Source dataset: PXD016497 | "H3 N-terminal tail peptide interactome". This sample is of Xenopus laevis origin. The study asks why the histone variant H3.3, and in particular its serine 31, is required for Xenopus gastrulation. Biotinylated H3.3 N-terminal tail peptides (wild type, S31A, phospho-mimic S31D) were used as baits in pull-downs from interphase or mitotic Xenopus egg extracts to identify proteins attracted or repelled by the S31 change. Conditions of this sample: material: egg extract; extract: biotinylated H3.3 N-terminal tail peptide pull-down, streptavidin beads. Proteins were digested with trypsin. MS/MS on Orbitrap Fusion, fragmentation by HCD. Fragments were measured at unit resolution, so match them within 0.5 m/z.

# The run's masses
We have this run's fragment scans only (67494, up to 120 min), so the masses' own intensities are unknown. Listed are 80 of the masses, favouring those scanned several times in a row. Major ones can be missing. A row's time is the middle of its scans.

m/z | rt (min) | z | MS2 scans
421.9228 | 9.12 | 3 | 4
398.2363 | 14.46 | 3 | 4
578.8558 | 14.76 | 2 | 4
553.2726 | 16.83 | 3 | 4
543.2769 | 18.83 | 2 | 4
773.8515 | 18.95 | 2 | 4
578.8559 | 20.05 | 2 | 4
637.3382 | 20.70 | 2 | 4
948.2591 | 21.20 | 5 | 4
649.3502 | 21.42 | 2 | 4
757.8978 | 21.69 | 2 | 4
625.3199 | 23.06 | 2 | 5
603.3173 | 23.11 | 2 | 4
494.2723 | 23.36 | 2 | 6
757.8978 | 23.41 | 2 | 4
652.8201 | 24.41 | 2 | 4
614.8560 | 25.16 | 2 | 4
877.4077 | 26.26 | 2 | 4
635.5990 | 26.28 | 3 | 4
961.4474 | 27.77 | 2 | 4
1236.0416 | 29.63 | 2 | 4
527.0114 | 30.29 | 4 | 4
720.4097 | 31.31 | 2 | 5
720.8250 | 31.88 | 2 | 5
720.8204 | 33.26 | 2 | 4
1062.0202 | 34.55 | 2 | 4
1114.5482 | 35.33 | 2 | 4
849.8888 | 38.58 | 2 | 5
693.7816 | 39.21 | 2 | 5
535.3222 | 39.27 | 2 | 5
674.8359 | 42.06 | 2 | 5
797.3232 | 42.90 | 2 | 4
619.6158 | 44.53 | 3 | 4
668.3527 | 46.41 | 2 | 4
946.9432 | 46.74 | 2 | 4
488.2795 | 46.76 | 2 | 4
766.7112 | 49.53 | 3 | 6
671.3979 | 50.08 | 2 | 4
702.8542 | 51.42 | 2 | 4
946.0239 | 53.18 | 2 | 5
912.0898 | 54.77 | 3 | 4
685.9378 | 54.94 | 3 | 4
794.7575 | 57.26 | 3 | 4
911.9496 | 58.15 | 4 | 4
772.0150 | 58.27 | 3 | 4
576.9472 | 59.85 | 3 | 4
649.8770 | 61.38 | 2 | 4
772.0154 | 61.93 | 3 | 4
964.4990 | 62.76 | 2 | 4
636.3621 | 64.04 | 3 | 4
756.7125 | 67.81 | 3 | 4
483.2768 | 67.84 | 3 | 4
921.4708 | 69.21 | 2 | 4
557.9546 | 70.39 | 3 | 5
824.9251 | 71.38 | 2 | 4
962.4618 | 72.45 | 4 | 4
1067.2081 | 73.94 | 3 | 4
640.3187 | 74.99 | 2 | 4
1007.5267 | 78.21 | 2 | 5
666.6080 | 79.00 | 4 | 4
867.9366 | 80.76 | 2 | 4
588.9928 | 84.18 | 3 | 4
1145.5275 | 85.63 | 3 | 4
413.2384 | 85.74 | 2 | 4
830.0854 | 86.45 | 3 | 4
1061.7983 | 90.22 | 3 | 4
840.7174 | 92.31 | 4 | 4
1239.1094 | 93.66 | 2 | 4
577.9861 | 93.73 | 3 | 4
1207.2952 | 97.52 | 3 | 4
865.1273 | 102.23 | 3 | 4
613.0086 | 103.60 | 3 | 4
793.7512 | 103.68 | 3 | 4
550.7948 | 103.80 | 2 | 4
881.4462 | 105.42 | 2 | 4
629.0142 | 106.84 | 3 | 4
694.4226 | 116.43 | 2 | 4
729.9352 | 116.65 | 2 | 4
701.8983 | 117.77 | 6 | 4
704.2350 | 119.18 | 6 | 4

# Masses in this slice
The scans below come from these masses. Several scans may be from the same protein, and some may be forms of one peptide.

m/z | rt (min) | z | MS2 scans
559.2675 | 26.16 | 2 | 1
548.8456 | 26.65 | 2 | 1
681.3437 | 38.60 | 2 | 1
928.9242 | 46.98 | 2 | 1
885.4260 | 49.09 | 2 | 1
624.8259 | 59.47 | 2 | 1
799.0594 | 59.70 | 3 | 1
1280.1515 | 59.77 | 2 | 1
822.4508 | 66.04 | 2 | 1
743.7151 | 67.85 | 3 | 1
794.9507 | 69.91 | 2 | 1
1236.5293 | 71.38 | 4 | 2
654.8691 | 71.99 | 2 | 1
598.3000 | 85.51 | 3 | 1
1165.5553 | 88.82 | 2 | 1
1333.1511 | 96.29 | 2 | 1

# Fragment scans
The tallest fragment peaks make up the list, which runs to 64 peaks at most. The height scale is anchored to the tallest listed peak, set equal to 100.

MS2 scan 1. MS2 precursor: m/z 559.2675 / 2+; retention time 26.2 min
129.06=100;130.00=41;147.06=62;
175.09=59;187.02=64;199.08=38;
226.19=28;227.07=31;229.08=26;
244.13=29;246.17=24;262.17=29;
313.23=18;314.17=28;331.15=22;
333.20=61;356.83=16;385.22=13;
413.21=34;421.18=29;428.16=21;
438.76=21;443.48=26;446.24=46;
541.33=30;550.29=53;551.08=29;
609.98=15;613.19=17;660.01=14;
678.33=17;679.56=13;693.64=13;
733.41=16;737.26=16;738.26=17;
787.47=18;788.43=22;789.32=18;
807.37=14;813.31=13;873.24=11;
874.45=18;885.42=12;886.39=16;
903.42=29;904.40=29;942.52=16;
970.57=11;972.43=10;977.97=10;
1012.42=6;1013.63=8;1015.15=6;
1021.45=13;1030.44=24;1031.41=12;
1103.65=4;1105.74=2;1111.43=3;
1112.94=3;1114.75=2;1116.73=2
Best candidate: not identified

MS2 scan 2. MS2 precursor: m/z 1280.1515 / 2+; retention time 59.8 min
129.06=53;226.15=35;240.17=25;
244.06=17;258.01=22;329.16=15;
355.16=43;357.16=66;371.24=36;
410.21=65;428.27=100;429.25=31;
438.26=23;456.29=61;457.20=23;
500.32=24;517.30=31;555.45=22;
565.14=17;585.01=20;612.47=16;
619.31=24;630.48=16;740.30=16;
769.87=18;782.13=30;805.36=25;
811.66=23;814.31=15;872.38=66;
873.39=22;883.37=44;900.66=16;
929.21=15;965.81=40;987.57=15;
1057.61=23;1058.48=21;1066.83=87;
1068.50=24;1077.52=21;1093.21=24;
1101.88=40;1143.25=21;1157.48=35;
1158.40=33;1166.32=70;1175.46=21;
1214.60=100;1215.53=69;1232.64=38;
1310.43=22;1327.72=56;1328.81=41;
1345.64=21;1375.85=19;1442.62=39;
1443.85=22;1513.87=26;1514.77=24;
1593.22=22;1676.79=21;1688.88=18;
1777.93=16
Best candidate: VEKAPQETYADIGGLDNQIQEIK
ID confidence: near certain, 99%
Lower-ranked matches: n/a
Labelled peaks: 517.30 is y4; 630.48 is y5; 872.38 is y7; 987.57 is y8; 1157.48 is y10; 1214.60 is y11; 1327.72 is y12; 1442.62 is y13; 1513.87 is y14; 1676.79 is y15; 1777.93 is y16; 1066.83 is y19(2+); 1101.88 is y20(2+); 1166.32 is y21(2+); 357.16 is b3; 428.27 is b4; 782.13 is b7; 883.37 is b8; 1232.64 is b11; 1345.64 is b12; 129.06 is y1-18; 500.32 is y4-17; 612.47 is y5-18; 740.30 is y6-18; 1057.61 is y19-18(2+); 1093.21 is y20-18(2+); 410.21 is b4-18; 329.16 is a3; 429.25 is b4+i; 873.39 is y7+i; 1215.53 is y11+i; 1328.81 is y12+i; 1514.77 is y14+i

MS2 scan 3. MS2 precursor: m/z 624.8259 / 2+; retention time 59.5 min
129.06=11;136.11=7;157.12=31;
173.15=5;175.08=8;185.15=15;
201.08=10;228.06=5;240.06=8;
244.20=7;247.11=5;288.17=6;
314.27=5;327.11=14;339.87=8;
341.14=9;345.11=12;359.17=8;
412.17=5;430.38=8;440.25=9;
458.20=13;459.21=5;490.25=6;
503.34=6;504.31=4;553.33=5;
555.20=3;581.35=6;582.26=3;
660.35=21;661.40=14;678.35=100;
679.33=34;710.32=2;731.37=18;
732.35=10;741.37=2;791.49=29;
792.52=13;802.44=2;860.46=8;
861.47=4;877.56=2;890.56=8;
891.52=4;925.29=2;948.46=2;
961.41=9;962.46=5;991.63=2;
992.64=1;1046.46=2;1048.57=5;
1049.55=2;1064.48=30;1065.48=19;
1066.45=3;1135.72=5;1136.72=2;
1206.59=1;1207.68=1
Best candidate: AICTEAGLMALR
ID confidence: near certain, 99%
Lower-ranked matches: n/a
Labelled peaks: 175.08 is y1; 359.17 is y3; 660.35 is y6; 731.37 is y7; 860.46 is y8; 1064.48 is y10; 185.15 is b2; 890.56 is b9; 341.14 is y3-18; 741.37 is b8-18; 157.12 is a2; 961.41 is b10 or y9; 732.35 is y7+i; 861.47 is y8+i; 891.52 is b9+i; 1065.48 is y10+i

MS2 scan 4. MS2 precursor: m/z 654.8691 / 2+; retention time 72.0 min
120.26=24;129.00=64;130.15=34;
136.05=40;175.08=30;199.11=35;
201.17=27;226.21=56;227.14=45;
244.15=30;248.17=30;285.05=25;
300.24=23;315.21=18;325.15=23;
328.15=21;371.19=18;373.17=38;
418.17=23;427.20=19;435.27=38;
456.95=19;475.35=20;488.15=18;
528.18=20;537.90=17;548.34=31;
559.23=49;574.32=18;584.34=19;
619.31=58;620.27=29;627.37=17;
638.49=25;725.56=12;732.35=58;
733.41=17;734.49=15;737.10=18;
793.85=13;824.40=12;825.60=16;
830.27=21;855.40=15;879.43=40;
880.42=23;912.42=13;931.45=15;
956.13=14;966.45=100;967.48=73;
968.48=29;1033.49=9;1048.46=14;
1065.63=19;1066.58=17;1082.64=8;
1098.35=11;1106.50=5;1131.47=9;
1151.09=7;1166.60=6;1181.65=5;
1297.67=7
Best candidate: AATVSFIALPYR
ID confidence: near certain, 99%
Lower-ranked matches: n/a
Labelled peaks: 175.08 is y1; 435.27 is y3; 548.34 is y4; 619.31 is y5; 732.35 is y6; 879.43 is y7; 966.45 is y8; 1065.63 is y9; 1166.60 is y10; 244.15 is b3; 418.17 is y3-17; 1048.46 is y9-17; 226.21 is b3-18; 325.15 is b4-18; 559.23 is b6-18; 315.21 is a4; 1106.50 is a11; 120.26 is immonium F; 136.05 is immonium Y; 620.27 is y5+i; 733.41 is y6+i; 880.42 is y7+i; 967.48 is y8+i

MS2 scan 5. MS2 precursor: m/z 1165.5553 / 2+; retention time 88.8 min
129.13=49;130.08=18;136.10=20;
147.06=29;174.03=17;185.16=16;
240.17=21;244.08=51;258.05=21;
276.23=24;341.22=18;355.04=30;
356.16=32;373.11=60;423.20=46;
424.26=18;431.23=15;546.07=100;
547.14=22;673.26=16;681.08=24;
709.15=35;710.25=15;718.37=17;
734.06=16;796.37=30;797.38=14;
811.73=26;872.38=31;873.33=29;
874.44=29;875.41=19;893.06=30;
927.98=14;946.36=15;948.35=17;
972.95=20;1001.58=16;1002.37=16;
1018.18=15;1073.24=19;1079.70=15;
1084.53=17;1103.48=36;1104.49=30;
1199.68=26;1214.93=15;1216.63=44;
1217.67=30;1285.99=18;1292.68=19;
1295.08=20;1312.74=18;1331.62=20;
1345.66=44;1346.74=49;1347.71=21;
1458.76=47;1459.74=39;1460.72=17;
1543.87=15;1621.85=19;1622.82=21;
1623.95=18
Best candidate: [+42.0106]-MEQDYYLELNDRPVVFEK
ID confidence: near certain, 99%
Lower-ranked matches: n/a
Labelled peaks: 147.06 is y1; 276.23 is y2; 423.20 is y3; 718.37 is y6; 874.44 is y7; 1103.48 is y9; 1216.63 is y10; 1345.66 is y11; 673.26 is y11(2+); 1458.76 is y12; 1621.85 is y13; 811.73 is y13(2+); 893.06 is y14(2+); 174.03 is b1; 431.23 is b3; 546.07 is b4; 709.15 is b5; 872.38 is b6; 129.13 is y1-18; 258.05 is y2-18; 136.10 is immonium Y; 424.26 is y3+i; 547.14 is b4+i; 710.25 is b5+i; 875.41 is y7+i; 1104.49 is y9+i; 1217.67 is y10+i; 1459.74 is y12+i; 1622.82 is y13+i

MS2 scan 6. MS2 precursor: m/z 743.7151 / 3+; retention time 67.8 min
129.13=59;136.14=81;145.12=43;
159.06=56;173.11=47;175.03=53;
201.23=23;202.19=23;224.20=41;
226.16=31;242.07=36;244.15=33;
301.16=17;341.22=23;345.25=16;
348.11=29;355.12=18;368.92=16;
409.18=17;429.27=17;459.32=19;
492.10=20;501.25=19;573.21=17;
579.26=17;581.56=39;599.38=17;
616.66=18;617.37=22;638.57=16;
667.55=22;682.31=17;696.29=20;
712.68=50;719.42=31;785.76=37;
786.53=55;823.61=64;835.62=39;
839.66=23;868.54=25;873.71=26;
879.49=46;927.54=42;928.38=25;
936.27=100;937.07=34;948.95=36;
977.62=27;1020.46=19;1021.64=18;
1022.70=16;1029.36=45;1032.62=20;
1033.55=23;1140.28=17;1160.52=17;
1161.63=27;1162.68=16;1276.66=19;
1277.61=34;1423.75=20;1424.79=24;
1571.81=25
Best candidate: ATSVNSVFFDEANKQVFAVR
ID confidence: near certain, 99%
Lower-ranked matches: n/a
Labelled peaks: 175.03 is y1; 345.25 is y3; 492.10 is y4; 719.42 is y6; 1032.62 is y9; 1161.63 is y10; 581.56 is y10(2+); 1276.66 is y11; 1423.75 is y12; 712.68 is y12(2+); 785.76 is y13(2+); 835.62 is y14(2+); 936.27 is y16(2+); 1029.36 is y18(2+); 173.11 is b2; 599.38 is b11(2+); 242.07 is b3-18; 341.22 is b4-18; 145.12 is a2; 573.21 is y5-18 or y10-17(2+); 1162.68 is y10+i

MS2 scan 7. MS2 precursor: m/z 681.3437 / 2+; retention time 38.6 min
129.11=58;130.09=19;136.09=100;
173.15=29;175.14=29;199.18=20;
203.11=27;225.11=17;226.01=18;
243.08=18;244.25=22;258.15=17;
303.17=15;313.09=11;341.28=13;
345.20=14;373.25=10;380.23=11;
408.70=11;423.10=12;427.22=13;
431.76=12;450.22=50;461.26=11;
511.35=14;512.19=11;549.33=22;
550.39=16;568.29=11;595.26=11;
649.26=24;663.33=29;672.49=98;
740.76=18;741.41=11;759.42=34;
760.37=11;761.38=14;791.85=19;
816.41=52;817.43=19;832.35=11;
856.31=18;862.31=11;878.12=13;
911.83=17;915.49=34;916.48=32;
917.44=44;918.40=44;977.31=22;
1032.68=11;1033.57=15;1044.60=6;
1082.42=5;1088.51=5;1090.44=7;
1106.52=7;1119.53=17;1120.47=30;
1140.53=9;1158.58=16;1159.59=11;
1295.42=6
Best candidate: QNSDTGPLVFQR
ID confidence: near certain, 99%
Lower-ranked matches: n/a
Labelled peaks: 175.14 is y1; 303.17 is y2; 450.22 is y3; 549.33 is y4; 759.42 is y6; 380.23 is y6(2+); 816.41 is y7; 408.70 is y7(2+); 917.44 is y8; 1119.53 is y10; 243.08 is b2; 741.41 is y6-18; 225.11 is b2-18; 226.01 is b2-17; 313.09 is b3-17; 427.22 is b4-18; 672.49 is p-18(2+); 760.37 is y6+i; 817.43 is y7+i

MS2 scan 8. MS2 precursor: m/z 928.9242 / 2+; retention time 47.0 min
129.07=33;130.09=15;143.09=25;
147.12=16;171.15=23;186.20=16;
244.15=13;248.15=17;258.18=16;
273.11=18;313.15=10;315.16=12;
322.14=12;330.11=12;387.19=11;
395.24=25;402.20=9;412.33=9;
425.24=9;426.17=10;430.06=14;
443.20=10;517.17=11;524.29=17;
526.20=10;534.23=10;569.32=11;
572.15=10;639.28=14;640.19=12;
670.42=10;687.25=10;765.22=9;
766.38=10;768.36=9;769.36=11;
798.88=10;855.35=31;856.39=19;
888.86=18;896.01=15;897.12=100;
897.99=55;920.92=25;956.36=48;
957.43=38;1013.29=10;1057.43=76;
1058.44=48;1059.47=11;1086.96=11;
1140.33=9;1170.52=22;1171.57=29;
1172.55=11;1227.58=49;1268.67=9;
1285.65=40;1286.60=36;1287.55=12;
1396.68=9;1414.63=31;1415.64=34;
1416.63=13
Best candidate: GLSGQEDLTTSEDEFTK
ID confidence: near certain, 99%
Lower-ranked matches: n/a
Labelled peaks: 147.12 is y1; 248.15 is y2; 395.24 is y3; 524.29 is y4; 639.28 is y5; 768.36 is y6; 855.35 is y7; 956.36 is y8; 1057.43 is y9; 1170.52 is y10; 1285.65 is y11; 1414.63 is y12; 171.15 is b2; 258.18 is b3; 315.16 is b4; 443.20 is b5; 572.15 is b6; 687.25 is b7; 129.07 is y1-18; 425.24 is b5-18; 426.17 is b5-17; 670.42 is b7-17; 143.09 is a2; 856.39 is y7+i; 1058.44 is y9+i; 1286.60 is y11+i; 1415.64 is y12+i

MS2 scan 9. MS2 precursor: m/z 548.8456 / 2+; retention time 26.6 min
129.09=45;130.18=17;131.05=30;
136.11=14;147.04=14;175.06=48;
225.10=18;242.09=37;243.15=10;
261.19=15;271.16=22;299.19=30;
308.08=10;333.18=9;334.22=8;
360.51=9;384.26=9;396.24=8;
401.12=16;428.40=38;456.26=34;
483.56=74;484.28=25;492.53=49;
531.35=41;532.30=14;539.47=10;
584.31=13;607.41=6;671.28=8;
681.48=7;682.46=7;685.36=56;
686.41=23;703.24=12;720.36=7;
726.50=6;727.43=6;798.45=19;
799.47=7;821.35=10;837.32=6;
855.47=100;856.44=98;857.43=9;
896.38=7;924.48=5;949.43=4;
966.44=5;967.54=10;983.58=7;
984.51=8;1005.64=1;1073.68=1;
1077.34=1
Best candidate: QAVLATPRIK
ID confidence: likely, 70%
Lower-ranked matches: something else [long shot, 30%]
Labelled peaks: 147.04 is y1; 685.36 is y6; 798.45 is y7; 299.19 is b3; 584.31 is b6; 681.48 is b7; 837.32 is b8; 129.09 is y1-18; 242.09 is y2-18; 271.16 is a3; 384.26 is a4; 686.41 is y6+i; 799.47 is y7+i

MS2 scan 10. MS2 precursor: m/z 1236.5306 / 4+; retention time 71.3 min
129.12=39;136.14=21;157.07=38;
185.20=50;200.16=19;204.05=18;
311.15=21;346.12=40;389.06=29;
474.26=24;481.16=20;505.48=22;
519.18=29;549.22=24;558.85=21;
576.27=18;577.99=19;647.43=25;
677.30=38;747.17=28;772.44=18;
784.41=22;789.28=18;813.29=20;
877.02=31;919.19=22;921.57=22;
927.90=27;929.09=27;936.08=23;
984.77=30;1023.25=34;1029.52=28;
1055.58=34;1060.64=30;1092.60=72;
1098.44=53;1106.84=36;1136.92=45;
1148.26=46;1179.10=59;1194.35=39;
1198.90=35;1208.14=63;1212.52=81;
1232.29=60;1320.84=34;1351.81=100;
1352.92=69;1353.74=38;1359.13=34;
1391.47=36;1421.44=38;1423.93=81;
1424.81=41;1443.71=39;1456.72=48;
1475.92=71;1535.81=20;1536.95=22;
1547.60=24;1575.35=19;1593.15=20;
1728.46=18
Best candidate: unassigned

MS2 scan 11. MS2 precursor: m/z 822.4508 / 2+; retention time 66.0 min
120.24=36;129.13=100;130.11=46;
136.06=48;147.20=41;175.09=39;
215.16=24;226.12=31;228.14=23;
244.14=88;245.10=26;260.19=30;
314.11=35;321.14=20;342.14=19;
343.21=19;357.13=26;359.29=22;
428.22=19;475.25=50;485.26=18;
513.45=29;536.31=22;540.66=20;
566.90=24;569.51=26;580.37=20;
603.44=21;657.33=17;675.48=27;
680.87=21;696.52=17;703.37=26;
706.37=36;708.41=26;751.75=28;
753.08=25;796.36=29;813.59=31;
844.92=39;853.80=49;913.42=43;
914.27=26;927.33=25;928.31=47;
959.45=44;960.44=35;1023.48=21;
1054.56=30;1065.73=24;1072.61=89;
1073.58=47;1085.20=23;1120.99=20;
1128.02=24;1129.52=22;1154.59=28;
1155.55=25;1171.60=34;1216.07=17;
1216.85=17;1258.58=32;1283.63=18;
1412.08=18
Best candidate: LGAGSSVIENLQSQLK
ID confidence: very likely, 95%
Lower-ranked matches: n/a
Labelled peaks: 147.20 is y1; 260.19 is y2; 475.25 is y4; 603.44 is y5; 959.45 is y8; 1072.61 is y9; 1171.60 is y10; 1258.58 is y11; 928.31 is b10; 129.13 is y1-18; 1054.56 is y9-18; 1154.59 is y10-17; 796.36 is b9-18; 1023.48 is b11-18; 657.33 is a8; 813.59 is p-18(2+); 1073.58 is y9+i; 1155.55 is y10-17+i

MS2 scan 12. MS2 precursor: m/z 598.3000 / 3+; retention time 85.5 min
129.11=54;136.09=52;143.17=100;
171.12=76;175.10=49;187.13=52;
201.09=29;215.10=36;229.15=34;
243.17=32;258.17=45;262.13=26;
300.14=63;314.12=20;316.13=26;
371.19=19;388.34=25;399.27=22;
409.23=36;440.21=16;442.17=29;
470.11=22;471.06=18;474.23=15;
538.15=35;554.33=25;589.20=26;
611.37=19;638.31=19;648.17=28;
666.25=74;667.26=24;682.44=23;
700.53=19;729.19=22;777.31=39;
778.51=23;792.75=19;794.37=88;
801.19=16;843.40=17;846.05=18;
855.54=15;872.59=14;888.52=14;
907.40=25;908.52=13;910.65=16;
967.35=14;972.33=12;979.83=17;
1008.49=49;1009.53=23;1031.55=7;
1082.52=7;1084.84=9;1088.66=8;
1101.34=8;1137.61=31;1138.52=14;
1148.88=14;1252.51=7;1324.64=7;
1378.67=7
Best candidate: AVEVAWETLQQEFSR
ID confidence: near certain, 99%
Lower-ranked matches: n/a
Labelled peaks: 175.10 is y1; 262.13 is y2; 409.23 is y3; 538.15 is y4; 666.25 is y5; 794.37 is y6; 907.40 is y7; 1008.49 is y8; 1137.61 is y9; 171.12 is b2; 300.14 is b3; 399.27 is b4; 470.11 is b5; 777.31 is y6-17; 638.31 is b6-18; 143.17 is a2; 371.19 is a4; 667.26 is y5+i; 778.51 is y6-17+i; 908.52 is y7+i; 1009.53 is y8+i; 1138.52 is y9+i

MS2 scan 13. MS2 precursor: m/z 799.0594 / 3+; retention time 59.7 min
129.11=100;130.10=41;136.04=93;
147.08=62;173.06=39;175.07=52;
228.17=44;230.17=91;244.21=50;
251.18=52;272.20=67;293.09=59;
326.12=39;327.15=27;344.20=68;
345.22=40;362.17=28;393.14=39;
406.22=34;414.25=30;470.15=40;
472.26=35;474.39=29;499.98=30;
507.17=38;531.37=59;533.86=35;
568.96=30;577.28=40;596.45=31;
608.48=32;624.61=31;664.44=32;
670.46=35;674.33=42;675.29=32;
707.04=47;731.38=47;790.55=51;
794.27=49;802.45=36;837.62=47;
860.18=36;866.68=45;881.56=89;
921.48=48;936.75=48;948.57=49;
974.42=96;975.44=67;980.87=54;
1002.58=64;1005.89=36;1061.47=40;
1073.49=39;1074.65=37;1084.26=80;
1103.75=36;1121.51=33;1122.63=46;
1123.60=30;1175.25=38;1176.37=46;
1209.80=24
Best candidate: KVEGGEINCMNVTVQESPFVSK
ID confidence: very likely, 90%
Lower-ranked matches: n/a
Labelled peaks: 147.08 is y1; 577.28 is y5; 664.44 is y6; 921.48 is y8; 1121.51 is y10; 228.17 is b2; 414.25 is b4; 1061.47 is b10; 531.37 is b10(2+); 866.68 is b16(2+); 129.11 is y1-18

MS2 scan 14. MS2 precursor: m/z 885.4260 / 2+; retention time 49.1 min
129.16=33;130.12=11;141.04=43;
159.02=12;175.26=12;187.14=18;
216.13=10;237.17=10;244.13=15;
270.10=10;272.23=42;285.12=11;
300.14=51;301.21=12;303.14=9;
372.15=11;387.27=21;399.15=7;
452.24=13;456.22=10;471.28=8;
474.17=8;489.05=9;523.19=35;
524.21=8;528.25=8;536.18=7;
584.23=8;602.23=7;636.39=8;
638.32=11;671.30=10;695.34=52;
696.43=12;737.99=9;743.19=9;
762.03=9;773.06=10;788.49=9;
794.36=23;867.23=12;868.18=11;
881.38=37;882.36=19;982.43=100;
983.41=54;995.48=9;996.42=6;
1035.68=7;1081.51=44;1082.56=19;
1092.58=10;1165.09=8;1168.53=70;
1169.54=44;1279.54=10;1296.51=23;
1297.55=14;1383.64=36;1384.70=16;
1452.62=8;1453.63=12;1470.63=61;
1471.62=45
Best candidate: LWSSQSVTSVGDAYNR
ID confidence: near certain, 99%
Lower-ranked matches: n/a
Labelled peaks: 175.26 is y1; 452.24 is y3; 523.19 is y4; 638.32 is y5; 695.34 is y6; 794.36 is y7; 881.38 is y8; 982.43 is y9; 1081.51 is y10; 1168.53 is y11; 1296.51 is y12; 1383.64 is y13; 1470.63 is y14; 300.14 is b2; 387.27 is b3; 474.17 is b4; 602.23 is b5; 788.49 is b7; 1279.54 is y12-17; 1452.62 is y14-18; 456.22 is b4-18; 584.23 is b5-18; 671.30 is b6-18; 272.23 is a2; 1453.63 is y14-17 or a14; 159.02 is immonium W; 524.21 is y4+i; 696.43 is y6+i; 882.36 is y8+i; 983.41 is y9+i; 1082.56 is y10+i; 1169.54 is y11+i; 1297.55 is y12+i; 1384.70 is y13+i; 1471.62 is y14+i

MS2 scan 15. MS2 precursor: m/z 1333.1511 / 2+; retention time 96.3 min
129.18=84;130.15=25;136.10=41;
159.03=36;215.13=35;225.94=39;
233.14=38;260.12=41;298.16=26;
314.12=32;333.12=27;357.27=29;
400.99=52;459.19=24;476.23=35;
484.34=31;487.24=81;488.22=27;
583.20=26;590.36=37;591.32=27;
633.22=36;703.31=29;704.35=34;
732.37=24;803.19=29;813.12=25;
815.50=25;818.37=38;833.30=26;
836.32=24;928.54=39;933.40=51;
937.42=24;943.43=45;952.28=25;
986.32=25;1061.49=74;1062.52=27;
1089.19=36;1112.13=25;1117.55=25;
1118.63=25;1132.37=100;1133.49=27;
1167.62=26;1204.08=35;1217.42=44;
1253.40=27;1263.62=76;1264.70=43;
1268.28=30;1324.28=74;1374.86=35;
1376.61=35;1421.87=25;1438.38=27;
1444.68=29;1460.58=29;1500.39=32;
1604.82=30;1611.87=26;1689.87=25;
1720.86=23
Best candidate: MTVADDVTLDDLIMAKDDLSGADIK
ID confidence: near certain, 99%
Lower-ranked matches: n/a
Labelled peaks: 260.12 is y2; 590.36 is y6; 703.31 is y7; 818.37 is y8; 933.40 is y9; 1061.49 is y10; 1263.62 is y12; 1376.61 is y13; 1604.82 is y15; 803.19 is y15(2+); 1167.62 is y22(2+); 1217.42 is y23(2+); 233.14 is b2; 633.22 is b6; 732.37 is b7; 833.30 is b8; 357.27 is y3-18; 215.13 is b2-18; 314.12 is b3-18; 1132.37 is y11 or y21(2+); 1324.28 is p-18(2+); 1062.52 is y10+i; 1264.70 is y12+i

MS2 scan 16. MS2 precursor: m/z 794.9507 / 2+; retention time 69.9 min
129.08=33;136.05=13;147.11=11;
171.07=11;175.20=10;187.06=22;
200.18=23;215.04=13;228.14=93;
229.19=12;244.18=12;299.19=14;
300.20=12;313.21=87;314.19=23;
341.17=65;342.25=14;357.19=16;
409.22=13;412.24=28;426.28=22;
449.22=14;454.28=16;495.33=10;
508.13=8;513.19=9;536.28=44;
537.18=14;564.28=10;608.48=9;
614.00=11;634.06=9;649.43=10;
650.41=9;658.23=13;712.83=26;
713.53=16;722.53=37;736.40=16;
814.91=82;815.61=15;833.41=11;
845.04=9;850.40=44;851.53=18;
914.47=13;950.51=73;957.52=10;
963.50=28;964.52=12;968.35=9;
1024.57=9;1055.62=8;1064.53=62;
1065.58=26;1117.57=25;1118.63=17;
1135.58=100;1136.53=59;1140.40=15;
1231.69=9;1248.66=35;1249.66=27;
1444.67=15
Best candidate: LGGLIATINSISSNTK
ID confidence: near certain, 99%
Lower-ranked matches: n/a
Labelled peaks: 147.11 is y1; 449.22 is y4; 536.28 is y5; 649.43 is y6; 736.40 is y7; 850.40 is y8; 963.50 is y9; 1064.53 is y10; 1135.58 is y11; 1248.66 is y12; 171.07 is b2; 228.14 is b3; 341.17 is b4; 454.28 is b5; 129.08 is y1-18; 833.41 is y8-17; 1117.57 is y11-18; 1231.69 is y12-17; 200.18 is a3; 313.21 is a4; 426.28 is a5; 537.18 is y5+i; 851.53 is y8+i; 964.52 is y9+i; 1065.58 is y10+i; 1118.63 is y11-18+i; 1136.53 is y11+i; 1249.66 is y12+i

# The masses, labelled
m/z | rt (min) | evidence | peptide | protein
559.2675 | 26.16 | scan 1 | unknown | -
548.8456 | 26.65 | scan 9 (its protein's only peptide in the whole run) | QAVLATPRIK (uncertain) | Brevican core protein (A0A974H8W8), if the peptide is right (rests on one peptide)
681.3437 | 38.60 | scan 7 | QNSDTGPLVFQR | glt8d1
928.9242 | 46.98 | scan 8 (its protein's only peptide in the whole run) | GLSGQEDLTTSEDEFTK | eif4e2.S (rests on one peptide)
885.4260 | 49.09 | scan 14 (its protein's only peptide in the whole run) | LWSSQSVTSVGDAYNR | Beta-hexosaminidase subunit beta (B0JZW3) (rests on one peptide)
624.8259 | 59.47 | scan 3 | AICTEAGLMALR | 26S proteasome regulatory subunit 4 (A0A974C7R6)
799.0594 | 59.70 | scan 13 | KVEGGEINCMNVTVQESPFVSK | inorganic diphosphatase (A0A974CEN2)
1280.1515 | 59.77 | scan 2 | VEKAPQETYADIGGLDNQIQEIK | 26S proteasome regulatory subunit 4 (A0A974C7R6)
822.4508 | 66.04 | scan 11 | LGAGSSVIENLQSQLK | tmf1.L
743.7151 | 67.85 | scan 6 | ATSVNSVFFDEANKQVFAVR | rmc1.S
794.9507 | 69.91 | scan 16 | LGGLIATINSISSNTK | glt8d1
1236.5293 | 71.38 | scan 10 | unknown | -
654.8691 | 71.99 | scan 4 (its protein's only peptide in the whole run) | AATVSFIALPYR | cptp (rests on one peptide)
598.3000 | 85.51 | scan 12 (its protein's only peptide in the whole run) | AVEVAWETLQQEFSR | Dynamin-like GTPase OPA1, mitochondrial (A0A974HK16) (rests on one peptide)
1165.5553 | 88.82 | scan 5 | [+42.0106]-MEQDYYLELNDRPVVFEK | rmc1.S
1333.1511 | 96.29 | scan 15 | MTVADDVTLDDLIMAKDDLSGADIK | a variant or close relative of 26S proteasome regulatory subunit 4 (A0A974C7R6)

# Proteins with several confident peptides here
- Scans 2, 3 and 15: 3 peptides of 26S proteasome regulatory subunit 4 (XELAEV_18039531mg, A0A974C7R6) or of its close relatives.
- Scans 5 and 6: 2 peptides of Regulator of MON1-CCZ1 complex isoform X1 (rmc1.S, A0A1L8H8A2). These scans cover residues 1-38 of its 655 residues.
- Scans 7 and 16: 2 peptides of Glycosyltransferase 8 domain-containing protein 1 (glt8d1, Q6DJM3). These scans cover residues 34-45 and 76-91 of its 364 residues.